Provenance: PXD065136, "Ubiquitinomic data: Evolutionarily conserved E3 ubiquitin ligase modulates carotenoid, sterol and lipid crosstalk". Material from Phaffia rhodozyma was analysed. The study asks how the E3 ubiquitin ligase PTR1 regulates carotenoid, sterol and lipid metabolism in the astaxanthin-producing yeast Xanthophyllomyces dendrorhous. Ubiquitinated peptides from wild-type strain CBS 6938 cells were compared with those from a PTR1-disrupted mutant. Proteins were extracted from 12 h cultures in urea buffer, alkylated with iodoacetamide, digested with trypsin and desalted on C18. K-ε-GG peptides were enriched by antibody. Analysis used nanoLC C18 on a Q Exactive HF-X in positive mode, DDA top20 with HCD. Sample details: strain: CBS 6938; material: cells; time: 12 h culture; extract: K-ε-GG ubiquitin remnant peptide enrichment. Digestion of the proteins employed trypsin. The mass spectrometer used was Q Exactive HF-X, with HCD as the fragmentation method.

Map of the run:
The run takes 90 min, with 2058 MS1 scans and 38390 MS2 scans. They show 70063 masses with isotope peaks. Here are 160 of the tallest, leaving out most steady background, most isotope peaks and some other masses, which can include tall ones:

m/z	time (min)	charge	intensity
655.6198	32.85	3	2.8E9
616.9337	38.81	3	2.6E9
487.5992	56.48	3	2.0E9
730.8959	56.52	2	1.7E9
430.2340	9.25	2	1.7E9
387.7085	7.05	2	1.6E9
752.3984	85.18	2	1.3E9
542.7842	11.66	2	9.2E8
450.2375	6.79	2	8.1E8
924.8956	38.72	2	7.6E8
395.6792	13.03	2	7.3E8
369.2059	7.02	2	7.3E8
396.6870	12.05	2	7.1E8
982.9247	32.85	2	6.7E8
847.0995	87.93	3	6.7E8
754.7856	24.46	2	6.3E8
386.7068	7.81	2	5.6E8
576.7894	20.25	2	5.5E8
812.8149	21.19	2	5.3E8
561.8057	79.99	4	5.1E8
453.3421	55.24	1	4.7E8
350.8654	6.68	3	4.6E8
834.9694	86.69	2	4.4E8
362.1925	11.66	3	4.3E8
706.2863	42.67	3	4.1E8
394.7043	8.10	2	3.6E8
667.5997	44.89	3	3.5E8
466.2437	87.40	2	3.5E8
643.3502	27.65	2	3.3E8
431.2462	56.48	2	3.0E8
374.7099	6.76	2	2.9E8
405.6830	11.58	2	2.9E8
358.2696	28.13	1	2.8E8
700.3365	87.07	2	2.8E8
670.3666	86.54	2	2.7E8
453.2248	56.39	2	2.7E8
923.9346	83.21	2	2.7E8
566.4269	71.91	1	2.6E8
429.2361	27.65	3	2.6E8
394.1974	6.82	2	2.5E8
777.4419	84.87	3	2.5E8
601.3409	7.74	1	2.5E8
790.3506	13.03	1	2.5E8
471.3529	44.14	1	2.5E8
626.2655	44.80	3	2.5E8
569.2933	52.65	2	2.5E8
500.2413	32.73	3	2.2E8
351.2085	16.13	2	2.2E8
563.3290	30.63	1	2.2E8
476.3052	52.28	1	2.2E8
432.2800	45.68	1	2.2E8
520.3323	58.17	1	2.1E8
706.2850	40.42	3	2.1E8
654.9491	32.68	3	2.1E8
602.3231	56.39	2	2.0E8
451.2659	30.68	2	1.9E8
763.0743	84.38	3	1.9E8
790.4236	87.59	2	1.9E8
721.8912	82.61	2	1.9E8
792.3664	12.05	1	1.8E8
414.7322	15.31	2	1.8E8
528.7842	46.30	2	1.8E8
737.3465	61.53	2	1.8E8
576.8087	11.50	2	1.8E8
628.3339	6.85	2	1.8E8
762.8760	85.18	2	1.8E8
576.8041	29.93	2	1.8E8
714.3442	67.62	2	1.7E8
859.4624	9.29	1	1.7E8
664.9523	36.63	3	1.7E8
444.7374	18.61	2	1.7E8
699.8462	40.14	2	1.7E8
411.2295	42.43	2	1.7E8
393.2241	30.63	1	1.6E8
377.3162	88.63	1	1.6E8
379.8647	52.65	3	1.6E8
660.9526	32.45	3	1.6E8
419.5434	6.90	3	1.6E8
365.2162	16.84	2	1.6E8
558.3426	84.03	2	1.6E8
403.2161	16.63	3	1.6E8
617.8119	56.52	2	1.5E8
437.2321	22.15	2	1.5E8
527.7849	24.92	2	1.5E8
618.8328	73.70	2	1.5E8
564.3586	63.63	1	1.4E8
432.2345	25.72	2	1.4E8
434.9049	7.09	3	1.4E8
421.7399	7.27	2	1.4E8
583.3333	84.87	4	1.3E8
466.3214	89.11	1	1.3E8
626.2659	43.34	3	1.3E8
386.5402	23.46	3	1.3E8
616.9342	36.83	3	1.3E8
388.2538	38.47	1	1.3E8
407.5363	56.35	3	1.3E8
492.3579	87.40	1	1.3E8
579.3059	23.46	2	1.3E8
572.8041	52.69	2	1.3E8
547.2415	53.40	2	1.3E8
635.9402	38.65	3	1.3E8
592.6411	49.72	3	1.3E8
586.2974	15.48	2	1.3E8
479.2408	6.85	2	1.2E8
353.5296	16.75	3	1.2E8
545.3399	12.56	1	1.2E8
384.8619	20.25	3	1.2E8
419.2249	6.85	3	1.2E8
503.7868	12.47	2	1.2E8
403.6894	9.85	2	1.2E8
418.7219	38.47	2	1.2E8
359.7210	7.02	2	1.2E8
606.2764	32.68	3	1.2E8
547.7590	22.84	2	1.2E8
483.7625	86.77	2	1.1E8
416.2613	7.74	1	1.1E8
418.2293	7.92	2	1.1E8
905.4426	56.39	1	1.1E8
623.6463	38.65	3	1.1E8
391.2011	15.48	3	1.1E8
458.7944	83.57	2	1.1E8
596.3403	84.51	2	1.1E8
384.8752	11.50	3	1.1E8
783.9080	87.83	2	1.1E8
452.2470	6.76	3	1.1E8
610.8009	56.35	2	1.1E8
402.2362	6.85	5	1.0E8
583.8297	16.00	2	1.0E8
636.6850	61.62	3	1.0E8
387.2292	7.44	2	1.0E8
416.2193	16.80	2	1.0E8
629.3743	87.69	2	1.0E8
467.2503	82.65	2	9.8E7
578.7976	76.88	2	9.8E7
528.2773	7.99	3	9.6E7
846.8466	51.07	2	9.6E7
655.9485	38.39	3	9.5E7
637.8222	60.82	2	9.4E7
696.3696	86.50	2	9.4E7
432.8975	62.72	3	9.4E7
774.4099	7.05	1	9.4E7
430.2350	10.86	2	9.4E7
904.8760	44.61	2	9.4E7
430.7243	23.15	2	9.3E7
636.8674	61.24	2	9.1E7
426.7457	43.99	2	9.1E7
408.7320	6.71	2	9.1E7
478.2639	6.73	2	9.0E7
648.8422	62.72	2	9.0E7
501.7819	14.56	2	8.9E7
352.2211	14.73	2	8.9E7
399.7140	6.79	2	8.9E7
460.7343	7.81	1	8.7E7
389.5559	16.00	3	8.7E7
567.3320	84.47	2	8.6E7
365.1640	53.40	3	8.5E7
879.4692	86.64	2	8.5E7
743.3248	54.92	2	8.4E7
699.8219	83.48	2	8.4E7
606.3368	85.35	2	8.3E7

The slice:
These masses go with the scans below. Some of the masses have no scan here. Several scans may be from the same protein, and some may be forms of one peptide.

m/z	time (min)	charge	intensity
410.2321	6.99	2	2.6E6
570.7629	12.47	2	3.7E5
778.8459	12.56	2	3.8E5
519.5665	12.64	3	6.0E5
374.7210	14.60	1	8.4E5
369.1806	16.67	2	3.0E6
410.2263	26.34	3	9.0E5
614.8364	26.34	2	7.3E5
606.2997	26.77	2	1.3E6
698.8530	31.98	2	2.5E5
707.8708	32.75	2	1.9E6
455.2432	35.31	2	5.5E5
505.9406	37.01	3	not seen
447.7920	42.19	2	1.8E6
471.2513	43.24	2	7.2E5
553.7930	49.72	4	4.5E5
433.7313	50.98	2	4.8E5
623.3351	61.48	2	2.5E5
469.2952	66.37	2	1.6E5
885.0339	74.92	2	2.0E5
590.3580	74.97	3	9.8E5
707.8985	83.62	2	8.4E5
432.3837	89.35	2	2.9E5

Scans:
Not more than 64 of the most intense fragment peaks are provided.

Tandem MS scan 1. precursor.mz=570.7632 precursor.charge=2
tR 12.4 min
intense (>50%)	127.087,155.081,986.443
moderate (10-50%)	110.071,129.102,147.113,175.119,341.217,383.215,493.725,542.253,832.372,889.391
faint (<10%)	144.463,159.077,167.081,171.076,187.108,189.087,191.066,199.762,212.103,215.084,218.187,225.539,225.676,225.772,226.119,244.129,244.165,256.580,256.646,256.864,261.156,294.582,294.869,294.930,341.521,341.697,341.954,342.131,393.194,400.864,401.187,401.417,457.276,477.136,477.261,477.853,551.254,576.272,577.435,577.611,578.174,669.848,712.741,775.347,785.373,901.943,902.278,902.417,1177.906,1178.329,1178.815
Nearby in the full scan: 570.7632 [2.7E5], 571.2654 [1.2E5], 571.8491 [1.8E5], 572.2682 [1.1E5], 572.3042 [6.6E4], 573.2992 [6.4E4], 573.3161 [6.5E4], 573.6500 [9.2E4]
Peak labels: 110.071 imm. H, 127.087 a2, 155.081 b2, 175.119 y1, 212.103 internal-PGG, 383.215 y3, 493.725 y10++, 542.253 y11++, 775.347 y7, 832.372 y8, 889.391 y9, 986.443 y10
Proposed peptides:
1. GPPGGGGYDAHR	very strong, 99%

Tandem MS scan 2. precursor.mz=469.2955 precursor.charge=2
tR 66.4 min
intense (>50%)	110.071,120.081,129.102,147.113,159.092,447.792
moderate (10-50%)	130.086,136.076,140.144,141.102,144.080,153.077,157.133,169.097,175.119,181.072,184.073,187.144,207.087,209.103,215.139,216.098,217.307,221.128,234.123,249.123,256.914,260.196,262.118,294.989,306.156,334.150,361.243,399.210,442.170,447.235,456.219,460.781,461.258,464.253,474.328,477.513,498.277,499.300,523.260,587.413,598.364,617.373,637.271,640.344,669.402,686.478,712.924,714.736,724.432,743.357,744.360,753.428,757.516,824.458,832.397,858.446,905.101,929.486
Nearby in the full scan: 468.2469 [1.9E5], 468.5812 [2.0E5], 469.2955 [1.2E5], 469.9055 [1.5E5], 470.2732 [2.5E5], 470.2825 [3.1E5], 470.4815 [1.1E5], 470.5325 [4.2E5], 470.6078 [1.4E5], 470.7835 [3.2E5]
Peak labels: 110.071 imm. H, 129.102 y1-H2O, 130.086 y1-NH3, 147.113 y1, 153.077 a1, 181.072 b1, 260.196 y2, 361.243 y3, 460.781 p-NH3++, 474.328 y4, 587.413 y5, 686.478 y6, 757.516 y7
Proposed peptides:
1. [+43.0058]-HAVLLTLK	strong, 90%

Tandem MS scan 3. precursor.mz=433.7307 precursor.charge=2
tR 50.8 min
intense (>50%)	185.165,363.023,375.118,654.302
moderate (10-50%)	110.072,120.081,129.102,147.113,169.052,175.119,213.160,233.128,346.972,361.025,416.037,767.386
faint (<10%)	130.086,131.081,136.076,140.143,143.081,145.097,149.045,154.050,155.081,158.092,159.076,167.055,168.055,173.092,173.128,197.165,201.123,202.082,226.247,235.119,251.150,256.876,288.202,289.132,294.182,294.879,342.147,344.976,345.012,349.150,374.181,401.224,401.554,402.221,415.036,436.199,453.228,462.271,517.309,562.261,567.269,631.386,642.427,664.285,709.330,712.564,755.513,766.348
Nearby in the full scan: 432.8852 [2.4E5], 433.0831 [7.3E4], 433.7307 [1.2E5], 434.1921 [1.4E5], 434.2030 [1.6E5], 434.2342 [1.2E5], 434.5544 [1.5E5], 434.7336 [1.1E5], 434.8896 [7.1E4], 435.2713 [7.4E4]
Peak labels: 120.081 imm. F, 158.092 y1-NH3, 175.119 y1, 185.165 a2, 213.160 b2, 289.132 y2-NH3, 349.150 internal-SNF, 436.199 y3-NH3, 453.228 y3, 567.269 y4, 654.302 y5, 767.386 y6
Proposed peptides:
1. VLSNFMR	very strong, 99%

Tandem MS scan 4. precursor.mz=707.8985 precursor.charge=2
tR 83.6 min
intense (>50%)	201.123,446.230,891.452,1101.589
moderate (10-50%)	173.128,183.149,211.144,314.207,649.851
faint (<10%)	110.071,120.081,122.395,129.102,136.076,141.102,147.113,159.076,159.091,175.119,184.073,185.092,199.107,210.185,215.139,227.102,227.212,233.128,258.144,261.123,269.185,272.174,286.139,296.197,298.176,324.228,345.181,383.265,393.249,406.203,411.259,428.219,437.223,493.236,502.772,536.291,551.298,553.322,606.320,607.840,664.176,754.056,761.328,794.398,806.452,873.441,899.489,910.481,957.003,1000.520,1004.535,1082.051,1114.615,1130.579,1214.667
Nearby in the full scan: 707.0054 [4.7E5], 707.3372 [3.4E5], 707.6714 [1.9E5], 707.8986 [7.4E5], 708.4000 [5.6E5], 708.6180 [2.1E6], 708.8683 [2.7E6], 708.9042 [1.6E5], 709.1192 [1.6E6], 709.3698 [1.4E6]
Peak labels: 173.128 a2, 175.119 y1, 183.149 internal-LP-CO, 185.092 internal-PS, 201.123 b2, 211.144 internal-LP, 215.139 internal-TL, 286.139 internal-PST, 296.197 b3-H2O, 298.176 internal-LPS, 314.207 b3, 324.228 internal-LLP, 345.181 y7-H2O++, 383.265 a4, 393.249 b4-H2O, 406.203 y4, 411.259 b4, 437.223 y9-H2O++, 446.230 y9++, 493.236 y5, 502.772 y10++, 551.298 y11++, 606.320 y6, 607.840 y12++, 794.398 y8, 873.441 y9-H2O, 891.452 y9, 1004.535 y10, 1101.589 y11, 1214.667 y12
Proposed peptides:
1. SLLPLPSTLSSSGR	very strong, 99%

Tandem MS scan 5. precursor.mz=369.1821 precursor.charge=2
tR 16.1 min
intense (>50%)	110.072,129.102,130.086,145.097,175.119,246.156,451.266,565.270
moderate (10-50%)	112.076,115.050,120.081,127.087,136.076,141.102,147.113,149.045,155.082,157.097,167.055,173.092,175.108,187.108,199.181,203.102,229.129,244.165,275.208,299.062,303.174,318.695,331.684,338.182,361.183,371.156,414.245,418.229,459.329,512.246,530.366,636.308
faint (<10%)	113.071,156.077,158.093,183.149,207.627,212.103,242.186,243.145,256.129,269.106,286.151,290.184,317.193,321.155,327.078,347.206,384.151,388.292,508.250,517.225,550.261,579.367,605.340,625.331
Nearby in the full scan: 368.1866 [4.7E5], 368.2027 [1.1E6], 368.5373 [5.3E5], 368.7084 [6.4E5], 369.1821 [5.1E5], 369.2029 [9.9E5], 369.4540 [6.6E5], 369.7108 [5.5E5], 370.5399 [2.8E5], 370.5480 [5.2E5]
Peak labels: 155.082 y2-H2O, 173.092 y2, 512.246 y7, 565.270 b8
Proposed peptides:
1. GAPGGPGAPG	weak, 45%

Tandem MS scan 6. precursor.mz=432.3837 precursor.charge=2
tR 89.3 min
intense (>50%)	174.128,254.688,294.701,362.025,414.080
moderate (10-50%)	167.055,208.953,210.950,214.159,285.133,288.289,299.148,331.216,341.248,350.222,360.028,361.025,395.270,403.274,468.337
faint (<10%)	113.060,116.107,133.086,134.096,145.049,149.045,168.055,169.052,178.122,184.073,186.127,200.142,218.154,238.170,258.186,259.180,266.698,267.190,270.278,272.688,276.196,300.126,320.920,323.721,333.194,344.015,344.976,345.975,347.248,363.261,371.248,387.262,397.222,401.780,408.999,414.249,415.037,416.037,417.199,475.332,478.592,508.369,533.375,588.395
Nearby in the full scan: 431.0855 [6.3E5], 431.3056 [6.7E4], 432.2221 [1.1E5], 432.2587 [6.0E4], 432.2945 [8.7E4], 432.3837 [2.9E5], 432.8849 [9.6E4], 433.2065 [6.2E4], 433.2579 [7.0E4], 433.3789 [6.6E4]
Peak labels: no assignments
Proposed peptides: unassigned

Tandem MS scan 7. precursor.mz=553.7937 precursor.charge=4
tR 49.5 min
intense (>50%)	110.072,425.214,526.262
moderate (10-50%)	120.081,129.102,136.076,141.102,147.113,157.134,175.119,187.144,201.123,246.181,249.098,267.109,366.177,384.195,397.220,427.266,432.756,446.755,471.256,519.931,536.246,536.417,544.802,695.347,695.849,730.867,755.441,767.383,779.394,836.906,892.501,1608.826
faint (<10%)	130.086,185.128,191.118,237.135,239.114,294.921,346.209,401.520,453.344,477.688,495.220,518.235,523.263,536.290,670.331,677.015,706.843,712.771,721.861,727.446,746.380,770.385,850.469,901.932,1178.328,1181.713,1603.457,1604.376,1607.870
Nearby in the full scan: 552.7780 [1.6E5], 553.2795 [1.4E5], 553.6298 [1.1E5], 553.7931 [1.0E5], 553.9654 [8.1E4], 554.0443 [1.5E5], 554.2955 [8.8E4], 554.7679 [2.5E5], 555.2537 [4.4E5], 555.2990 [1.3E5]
Peak labels: 110.072 imm. H, 129.102 y1-H2O, 130.086 y1-NH3, 136.076 imm. Y, 147.113 y1, 157.134 a2, 185.128 b2, 346.209 y3, 427.266 b3, 471.256 internal-K[+114.0429]LD, 519.931 y13+++, 695.347 y11++, 695.849 y11++ iso1, 721.861 y12-H2O++, 730.867 y12++, 770.385 y13-H2O++, 779.394 y13++, 836.906 y14++
Proposed peptides:
1. AIK[+114.0429]LDPAYRPPTEYHAQK	strong, 90%
Likely co-fragmented peptide: ISRPTSLHPFNAYR, 3+, precursor 553.63. Ions: 175.119 y1, 201.123 b2, 523.263 y4, 670.331 y5, 755.441 b7, 767.383 y6, 892.501 b8

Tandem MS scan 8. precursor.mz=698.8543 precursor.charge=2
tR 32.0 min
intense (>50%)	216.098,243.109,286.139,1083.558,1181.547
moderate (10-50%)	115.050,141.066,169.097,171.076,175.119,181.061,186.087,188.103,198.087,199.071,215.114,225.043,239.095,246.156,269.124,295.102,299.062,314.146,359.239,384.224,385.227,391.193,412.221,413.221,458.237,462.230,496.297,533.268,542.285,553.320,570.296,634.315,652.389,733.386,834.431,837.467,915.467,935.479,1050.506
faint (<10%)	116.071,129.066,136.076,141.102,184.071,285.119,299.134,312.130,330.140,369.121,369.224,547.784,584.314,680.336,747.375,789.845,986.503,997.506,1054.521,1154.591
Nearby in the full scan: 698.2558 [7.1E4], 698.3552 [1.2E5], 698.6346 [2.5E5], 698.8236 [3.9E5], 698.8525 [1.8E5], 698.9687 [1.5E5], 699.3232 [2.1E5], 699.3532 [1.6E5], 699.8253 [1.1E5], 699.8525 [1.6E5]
Peak labels: 115.050 b2, 136.076 imm. Y, 175.119 y1, 198.087 internal-GAS-H2O, 215.114 a3, 216.098 internal-GAS, 243.109 b3, 314.146 b4, 369.224 y3, 458.237 y9++, 542.285 y11++, 584.314 y6, 747.375 y7, 915.467 y9, 986.503 y10, 1083.558 y11, 1154.591 y12
Proposed peptides:
1. GGQAPAPAYGASPPR	very strong, 99%

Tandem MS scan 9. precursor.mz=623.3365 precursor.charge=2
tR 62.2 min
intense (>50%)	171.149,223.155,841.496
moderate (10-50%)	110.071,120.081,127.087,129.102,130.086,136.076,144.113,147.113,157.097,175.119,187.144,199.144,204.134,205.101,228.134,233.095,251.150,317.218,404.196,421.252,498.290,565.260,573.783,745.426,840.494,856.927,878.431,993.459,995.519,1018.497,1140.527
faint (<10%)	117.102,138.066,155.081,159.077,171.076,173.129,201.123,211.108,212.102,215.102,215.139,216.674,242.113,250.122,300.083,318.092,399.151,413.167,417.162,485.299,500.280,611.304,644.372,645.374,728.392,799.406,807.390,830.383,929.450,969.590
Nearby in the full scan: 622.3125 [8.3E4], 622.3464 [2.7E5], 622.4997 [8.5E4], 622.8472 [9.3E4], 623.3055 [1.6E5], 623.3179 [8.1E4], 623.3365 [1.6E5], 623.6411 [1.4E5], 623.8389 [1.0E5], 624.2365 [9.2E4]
Peak labels: 110.071 imm. H, 129.102 y1-H2O, 130.086 y1-NH3, 136.076 imm. Y, 147.113 y1, 204.134 y2, 223.155 a2, 251.150 b2, 317.218 y3, 745.426 y7, 830.383 b7, 929.450 b8, 995.519 y9
Proposed peptides:
1. HISYPTMVLGK	very strong, 99%

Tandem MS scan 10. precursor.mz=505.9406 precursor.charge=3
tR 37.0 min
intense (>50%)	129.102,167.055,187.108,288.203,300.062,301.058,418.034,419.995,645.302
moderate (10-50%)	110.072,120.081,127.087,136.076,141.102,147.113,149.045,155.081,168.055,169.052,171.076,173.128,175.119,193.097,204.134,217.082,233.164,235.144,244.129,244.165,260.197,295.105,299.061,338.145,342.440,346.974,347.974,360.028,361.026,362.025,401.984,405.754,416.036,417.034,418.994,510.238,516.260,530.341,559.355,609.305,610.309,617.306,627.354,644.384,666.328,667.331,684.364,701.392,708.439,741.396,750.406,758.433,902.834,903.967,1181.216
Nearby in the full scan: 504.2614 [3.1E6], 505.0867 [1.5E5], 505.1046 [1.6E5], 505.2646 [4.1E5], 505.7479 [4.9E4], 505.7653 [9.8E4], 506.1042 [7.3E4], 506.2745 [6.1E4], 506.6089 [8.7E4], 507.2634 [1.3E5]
Peak labels: 175.119 y1, 288.203 y2, 516.260 b4, 530.341 y3, 617.306 a5, 627.354 y4-NH3, 644.384 y4, 645.302 b5, 741.396 y5-NH3, 758.433 y5
Proposed peptides:
1. MRVEEINNK[+114.0429]LR	very strong, 99%

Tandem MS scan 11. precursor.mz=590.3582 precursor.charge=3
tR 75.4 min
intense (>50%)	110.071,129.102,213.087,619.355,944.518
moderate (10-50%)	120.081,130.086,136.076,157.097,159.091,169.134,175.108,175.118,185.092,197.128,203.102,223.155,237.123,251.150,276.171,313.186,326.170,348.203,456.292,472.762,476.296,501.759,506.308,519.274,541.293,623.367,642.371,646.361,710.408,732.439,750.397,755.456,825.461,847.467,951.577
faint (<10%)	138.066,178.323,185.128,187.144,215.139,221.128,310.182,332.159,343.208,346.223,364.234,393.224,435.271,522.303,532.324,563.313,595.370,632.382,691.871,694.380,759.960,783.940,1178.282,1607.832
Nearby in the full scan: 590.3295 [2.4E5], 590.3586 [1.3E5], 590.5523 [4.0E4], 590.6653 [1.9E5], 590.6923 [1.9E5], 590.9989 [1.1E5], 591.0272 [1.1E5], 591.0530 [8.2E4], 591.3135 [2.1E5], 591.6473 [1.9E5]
Peak labels: 110.071 imm. H, 159.091 imm. W, 175.118 y1, 223.155 a2, 251.150 b2, 313.186 internal-PSK, 343.208 y3, 346.223 b3-H2O, 364.234 b3, 435.271 b4, 456.292 y4, 476.296 y8++, 506.308 b5, 632.382 y11++, 642.371 y5, 755.456 y6, 759.960 y14++, 951.577 y8
Proposed peptides:
1. HLIAAPSKPVLWIAPR	very strong, 99%
Likely co-fragmented peptide: TTFKPLHPDIPVTFR, 3+, precursor 590.33. Ions: 203.102 b2, 522.303 y4, 619.355 y5, 732.439 y6, 825.461 b7, 847.467 y7, 944.518 y8

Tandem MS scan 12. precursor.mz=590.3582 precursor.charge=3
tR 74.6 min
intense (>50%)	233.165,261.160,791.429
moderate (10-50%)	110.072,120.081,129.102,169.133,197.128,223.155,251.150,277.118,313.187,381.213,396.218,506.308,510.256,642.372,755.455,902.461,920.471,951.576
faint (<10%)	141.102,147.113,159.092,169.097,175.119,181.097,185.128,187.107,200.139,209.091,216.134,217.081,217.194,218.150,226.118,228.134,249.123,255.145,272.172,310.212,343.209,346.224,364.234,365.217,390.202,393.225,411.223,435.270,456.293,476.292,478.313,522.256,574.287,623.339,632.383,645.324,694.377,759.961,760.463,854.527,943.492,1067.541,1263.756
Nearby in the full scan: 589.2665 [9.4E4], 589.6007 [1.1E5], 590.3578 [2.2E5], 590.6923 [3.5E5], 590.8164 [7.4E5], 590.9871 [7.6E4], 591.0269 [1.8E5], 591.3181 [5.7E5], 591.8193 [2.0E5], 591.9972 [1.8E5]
Same precursor as scan 11. Shared peaks include that scan's y3, y4, y5, y6, y8, y8++, y11++ and y14++.
Peak labels: 110.072 imm. H, 159.092 imm. W, 175.119 y1, 223.155 a2, 251.150 b2, 255.145 y2-NH3, 272.172 y2, 310.212 internal-PVL, 313.187 internal-PSK, 343.209 y3, 346.224 b3-H2O, 364.234 b3, 435.270 b4, 456.293 y4, 476.292 y8++, 478.313 a5, 506.308 b5, 632.383 y11++, 642.372 y5, 755.455 y6, 759.961 y14++, 760.463 y14++ iso1, 854.527 y7, 951.576 y8, 1263.756 y11
Proposed peptides:
1. HLIAAPSKPVLWIAPR	very strong, 99%
Likely co-fragmented peptide: LFEPALEYAK, 2+, precursor 590.82. Ions: 147.113 y1, 218.150 y2, 261.160 b2, 381.213 y3, 390.202 b3, 510.256 y4, 623.339 y5, 694.377 y6, 791.429 y7, 920.471 y8, 1067.541 y9

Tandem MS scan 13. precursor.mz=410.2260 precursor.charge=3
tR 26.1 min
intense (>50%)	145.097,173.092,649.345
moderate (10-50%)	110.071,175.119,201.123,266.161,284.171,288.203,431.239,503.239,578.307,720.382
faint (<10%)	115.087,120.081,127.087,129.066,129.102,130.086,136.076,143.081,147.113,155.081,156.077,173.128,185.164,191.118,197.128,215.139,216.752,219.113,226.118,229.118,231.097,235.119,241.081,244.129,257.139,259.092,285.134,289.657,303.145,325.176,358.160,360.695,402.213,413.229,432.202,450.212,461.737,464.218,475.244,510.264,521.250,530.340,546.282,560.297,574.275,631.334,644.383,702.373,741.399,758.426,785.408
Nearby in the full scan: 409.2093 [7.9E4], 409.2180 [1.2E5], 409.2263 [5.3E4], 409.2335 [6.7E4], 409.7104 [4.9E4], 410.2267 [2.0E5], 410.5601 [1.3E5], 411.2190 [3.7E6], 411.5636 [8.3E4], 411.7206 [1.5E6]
Compared with scan 10, this peptide measures about 287.14 Da lighter. Shared peaks include scan 10's y1, y2, y3, y4 and y5. Shifted by that mass: scan 10's b4 to 229.118 (b2 here), b5 to 358.160 (b3 here).
Peak labels: 175.119 y1, 201.123 a2, 229.118 b2, 288.203 y2, 358.160 b3, 530.340 y3, 644.383 y4, 741.399 y5-NH3, 758.426 y5
Proposed peptides:
1. VEEINNK[+114.0429]LR	strong, 90%
Likely co-fragmented peptide: TAAFFHK, 2+, precursor 411.22. Ions: 147.113 y1, 173.092 b2, 244.129 b3, 284.171 y2, 431.239 y3, 578.307 y4, 649.345 y5, 720.382 y6

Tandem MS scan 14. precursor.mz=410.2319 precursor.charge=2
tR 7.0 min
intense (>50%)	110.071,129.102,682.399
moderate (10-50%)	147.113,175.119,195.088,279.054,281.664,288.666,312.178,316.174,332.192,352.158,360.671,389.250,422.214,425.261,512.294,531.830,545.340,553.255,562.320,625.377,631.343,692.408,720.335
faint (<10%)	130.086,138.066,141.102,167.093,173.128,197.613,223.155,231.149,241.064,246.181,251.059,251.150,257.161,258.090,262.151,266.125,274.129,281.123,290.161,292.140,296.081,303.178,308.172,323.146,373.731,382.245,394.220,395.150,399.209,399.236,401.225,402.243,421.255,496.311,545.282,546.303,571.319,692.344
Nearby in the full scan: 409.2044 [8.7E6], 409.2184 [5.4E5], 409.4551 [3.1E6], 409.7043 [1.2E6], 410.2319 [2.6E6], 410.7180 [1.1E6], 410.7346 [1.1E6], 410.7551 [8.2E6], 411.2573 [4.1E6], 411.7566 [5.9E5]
Peak labels: 110.071 imm. H, 167.093 a2, 175.119 y1, 195.088 b2, 262.151 y2, 290.161 b3-H2O, 308.172 b3, 399.209 y3, 401.225 p-H2O++, 421.255 b4, 512.294 y4, 625.377 y5, 682.399 y6
Proposed peptides:
1. HGILHSR	very strong, 99%

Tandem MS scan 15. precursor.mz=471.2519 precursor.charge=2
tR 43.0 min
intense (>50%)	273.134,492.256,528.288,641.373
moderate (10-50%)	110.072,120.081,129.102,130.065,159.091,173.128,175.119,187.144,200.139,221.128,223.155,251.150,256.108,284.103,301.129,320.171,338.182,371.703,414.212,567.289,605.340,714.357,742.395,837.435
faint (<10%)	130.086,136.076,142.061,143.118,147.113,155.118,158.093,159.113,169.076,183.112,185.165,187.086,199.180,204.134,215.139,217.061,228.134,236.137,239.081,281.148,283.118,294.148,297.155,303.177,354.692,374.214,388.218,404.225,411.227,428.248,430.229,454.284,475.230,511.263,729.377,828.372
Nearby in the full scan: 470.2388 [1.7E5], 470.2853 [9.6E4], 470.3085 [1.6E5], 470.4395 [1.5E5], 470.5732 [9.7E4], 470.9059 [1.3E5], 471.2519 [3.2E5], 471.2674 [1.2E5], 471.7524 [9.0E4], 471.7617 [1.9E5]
Peak labels: 158.093 y1-NH3, 159.091 imm. W, 175.119 y1, 236.137 y4++, 273.134 a2, 283.118 b2-H2O, 284.103 b2-NH3, 297.155 internal-PAQ, 301.129 b2, 303.177 y2, 374.214 y3, 414.212 b3, 511.263 y5-NH3, 528.288 y5, 641.373 y6
Proposed peptides:
1. NWLGPAQR	very strong, 99%
Likely co-fragmented peptide: SIHLPYGR, 2+, precursor 471.76. Ions: 338.182 b3, 492.256 y4, 605.340 y5, 742.395 y6

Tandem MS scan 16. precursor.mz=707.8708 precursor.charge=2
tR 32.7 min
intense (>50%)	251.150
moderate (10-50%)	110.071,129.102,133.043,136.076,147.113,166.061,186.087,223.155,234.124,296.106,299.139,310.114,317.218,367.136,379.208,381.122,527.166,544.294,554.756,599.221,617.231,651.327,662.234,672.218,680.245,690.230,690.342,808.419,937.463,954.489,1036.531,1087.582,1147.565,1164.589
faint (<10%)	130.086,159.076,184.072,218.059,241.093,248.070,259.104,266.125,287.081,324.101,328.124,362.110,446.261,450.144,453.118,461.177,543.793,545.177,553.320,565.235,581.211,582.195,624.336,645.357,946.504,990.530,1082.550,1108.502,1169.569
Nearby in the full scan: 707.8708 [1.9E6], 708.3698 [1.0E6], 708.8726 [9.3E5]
Peak labels: 110.071 imm. H, 129.102 y1-H2O, 130.086 y1-NH3, 136.076 imm. Y, 147.113 y1, 223.155 a2, 251.150 b2, 266.125 internal-HQ, 317.218 y3, 379.208 b3, 446.261 y4, 645.357 y6, 651.327 y11++, 808.419 y7, 937.463 y8, 1036.531 y9, 1147.565 y10-NH3, 1164.589 y10, 1169.569 b10
Proposed peptides:
1. LHQVEYAQEAVK	very strong, 99%

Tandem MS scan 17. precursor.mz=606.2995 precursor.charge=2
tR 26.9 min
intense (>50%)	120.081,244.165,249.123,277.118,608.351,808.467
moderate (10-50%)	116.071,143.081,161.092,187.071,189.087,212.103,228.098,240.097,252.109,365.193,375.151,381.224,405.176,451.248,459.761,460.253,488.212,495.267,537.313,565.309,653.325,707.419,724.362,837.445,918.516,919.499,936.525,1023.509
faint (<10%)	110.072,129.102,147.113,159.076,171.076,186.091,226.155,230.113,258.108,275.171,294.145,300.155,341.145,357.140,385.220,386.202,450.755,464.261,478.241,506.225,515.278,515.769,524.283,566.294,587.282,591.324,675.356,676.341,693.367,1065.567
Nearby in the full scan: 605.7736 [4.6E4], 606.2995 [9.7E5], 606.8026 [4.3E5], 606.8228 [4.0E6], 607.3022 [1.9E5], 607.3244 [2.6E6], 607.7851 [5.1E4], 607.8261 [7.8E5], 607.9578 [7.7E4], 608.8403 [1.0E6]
Peak labels: 129.102 y1-H2O, 147.113 y1, 161.092 a2, 171.076 b2-H2O, 189.087 b2, 228.098 b3-H2O, 275.171 y2, 357.140 b4-H2O, 375.151 b4, 385.220 y3-H2O, 386.202 y3-NH3, 566.294 y4, 653.325 y5, 724.362 y6, 837.445 y7, 1023.509 y9
Proposed peptides:
1. STGELASYQQK	very strong, 99%
Likely co-fragmented peptide: FEQTVINHPK, 2+, precursor 606.82. Ions: 244.165 y2, 277.118 b2, 381.224 y3, 405.176 b3, 495.267 y4, 506.225 b4, 608.351 y5, 707.419 y6, 808.467 y7, 936.525 y8, 1065.567 y9

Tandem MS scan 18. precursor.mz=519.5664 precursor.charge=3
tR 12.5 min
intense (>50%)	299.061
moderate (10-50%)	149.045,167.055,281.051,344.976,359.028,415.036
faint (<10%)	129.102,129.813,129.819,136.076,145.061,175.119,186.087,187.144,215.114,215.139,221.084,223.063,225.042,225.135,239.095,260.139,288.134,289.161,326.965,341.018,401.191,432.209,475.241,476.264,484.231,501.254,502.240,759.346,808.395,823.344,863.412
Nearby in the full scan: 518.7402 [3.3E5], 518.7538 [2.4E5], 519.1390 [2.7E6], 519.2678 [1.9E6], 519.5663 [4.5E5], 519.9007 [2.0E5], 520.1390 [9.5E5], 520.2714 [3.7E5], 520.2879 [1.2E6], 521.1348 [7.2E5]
Peak labels: 136.076 imm. Y, 145.061 b2, 175.119 y1, 289.161 y2, 432.209 y7++, 863.412 y7
Proposed peptides:
1. SGSNYGQPPHQDNR	strong, 90%

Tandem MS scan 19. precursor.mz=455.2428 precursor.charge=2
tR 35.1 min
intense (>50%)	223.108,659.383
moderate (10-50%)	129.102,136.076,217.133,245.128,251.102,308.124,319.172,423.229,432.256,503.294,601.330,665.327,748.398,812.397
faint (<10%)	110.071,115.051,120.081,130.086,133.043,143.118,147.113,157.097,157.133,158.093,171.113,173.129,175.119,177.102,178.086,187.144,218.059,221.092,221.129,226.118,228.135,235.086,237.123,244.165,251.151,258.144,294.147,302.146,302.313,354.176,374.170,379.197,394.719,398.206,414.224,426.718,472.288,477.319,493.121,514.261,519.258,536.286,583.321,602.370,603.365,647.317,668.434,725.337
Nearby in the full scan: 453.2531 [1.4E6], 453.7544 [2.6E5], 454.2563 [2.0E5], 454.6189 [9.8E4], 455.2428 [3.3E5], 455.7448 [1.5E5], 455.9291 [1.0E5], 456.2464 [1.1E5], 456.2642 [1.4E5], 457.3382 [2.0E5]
Peak labels: 129.102 internal-GV-CO, 136.076 imm. Y, 143.118 internal-VA-CO, 157.097 internal-GV, 158.093 y1-NH3, 171.113 internal-VA, 175.119 y1, 221.092 internal-YG, 223.108 a2, 228.135 internal-GVA, 251.102 b2, 258.144 internal-IGS, 302.146 y3-NH3, 308.124 b3, 319.172 y3, 432.256 y4, 503.294 y5, 659.383 y7
Proposed peptides:
1. SYGVAIGSR	very strong, 99%

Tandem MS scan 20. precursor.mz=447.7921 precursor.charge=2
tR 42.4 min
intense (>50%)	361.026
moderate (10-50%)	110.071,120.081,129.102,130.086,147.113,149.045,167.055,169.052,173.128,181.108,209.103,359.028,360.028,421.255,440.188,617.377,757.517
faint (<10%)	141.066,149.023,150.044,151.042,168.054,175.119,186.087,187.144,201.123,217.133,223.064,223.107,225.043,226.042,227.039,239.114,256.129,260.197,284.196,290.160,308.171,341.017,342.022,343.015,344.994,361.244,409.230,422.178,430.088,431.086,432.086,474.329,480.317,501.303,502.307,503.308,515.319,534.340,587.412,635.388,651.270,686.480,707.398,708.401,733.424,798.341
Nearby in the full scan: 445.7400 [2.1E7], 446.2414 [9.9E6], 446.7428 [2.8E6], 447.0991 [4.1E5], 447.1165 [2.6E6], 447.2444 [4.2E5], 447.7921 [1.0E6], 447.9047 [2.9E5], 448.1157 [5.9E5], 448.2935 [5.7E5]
Against scan 2, this peptide measures about 43.01 Da lighter. Shared peaks include that scan's y1, y2, y3, y4, y5, y6 and y7.
Peak labels: 110.071 imm. H, 129.102 y1-H2O, 130.086 y1-NH3, 147.113 y1, 181.108 a2, 209.103 b2, 260.197 y2, 284.196 internal-AVL, 290.160 b3-H2O, 308.171 b3, 361.244 y3, 421.255 b4, 474.329 y4, 534.340 b5, 587.412 y5, 617.377 b6-H2O, 635.388 b6, 686.480 y6, 757.517 y7
Proposed peptides:
1. HAVLLTLK	very strong, 99%

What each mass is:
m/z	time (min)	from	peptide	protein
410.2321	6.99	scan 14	HGILHSR	dolichyl-phosphate beta-glucosyltransferase (A0A0F7SKU9)
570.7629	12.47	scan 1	GPPGGGGYDAHR	Branchpoint-bridging protein (A0A0F7SFV0)
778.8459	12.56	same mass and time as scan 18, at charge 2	SGSNYGQPPHQDNR	Branchpoint-bridging protein (A0A0F7SFV0)
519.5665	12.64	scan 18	SGSNYGQPPHQDNR	Branchpoint-bridging protein (A0A0F7SFV0)
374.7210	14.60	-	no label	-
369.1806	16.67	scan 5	GAPGGPGAPG (only a guess)	Branchpoint-bridging protein (A0A0F7SFV0), if the peptide is right
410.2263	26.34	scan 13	VEEINNK[+114.0429]LR	Branchpoint-bridging protein (A0A0F7SFV0)
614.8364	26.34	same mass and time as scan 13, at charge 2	VEEINNK[+114.0429]LR	Branchpoint-bridging protein (A0A0F7SFV0)
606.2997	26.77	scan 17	STGELASYQQK	20s proteasome subunit (A0A0F7SWY1)
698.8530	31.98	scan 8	GGQAPAPAYGASPPR	Branchpoint-bridging protein (A0A0F7SFV0)
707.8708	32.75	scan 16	LHQVEYAQEAVK	20s proteasome subunit (A0A0F7SWY1)
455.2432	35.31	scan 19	SYGVAIGSR	dolichyl-phosphate beta-glucosyltransferase (A0A0F7SKU9)
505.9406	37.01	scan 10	MRVEEINNK[+114.0429]LR	Branchpoint-bridging protein (A0A0F7SFV0)
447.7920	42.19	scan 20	HAVLLTLK	20s proteasome subunit (A0A0F7SWY1)
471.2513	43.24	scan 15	NWLGPAQR	Branchpoint-bridging protein (A0A0F7SFV0)
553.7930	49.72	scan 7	AIK[+114.0429]LDPAYRPPTEYHAQK	Branchpoint-bridging protein (A0A0F7SFV0)
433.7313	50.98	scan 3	VLSNFMR	20s proteasome subunit (A0A0F7SWY1)
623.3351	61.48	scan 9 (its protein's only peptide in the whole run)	HISYPTMVLGK	UDP-galactose transporter homolog 1 (A0A0F7SNF5) (rests on one peptide)
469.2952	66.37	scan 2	[+43.0058]-HAVLLTLK	20s proteasome subunit (A0A0F7SWY1)
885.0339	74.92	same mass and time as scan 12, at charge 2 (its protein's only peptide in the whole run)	HLIAAPSKPVLWIAPR	Metaxin glutathione S-transferase domain-containing protein (A0A0F7SP46) (rests on one peptide)
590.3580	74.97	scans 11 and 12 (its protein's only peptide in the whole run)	HLIAAPSKPVLWIAPR	Metaxin glutathione S-transferase domain-containing protein (A0A0F7SP46) (rests on one peptide)
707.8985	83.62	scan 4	SLLPLPSTLSSSGR	dolichyl-phosphate beta-glucosyltransferase (A0A0F7SKU9)
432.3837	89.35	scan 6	no label	-

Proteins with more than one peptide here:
- Scans 1, 7, 8, 10, 13, 15 and 18: 7 peptides of Branchpoint-bridging protein (A0A0F7SFV0, Phaffia rhodozyma). These scans cover residues 34-62, 93-104, 183-193, 241-258 and 516-523 of its 662 residues. Scan 5 may belong here too.
- Scans 2, 3, 16, 17 and 20: 4 peptides of 20s proteasome subunit (A0A0F7SWY1, Phaffia rhodozyma). These scans cover residues 11-22, 35-42, 44-54 and 75-81 of its 289 residues.
- Scans 4, 14 and 19: 3 peptides of dolichyl-phosphate beta-glucosyltransferase (A0A0F7SKU9, Phaffia rhodozyma). These scans cover residues 69-82, 198-204 and 284-292 of its 449 residues.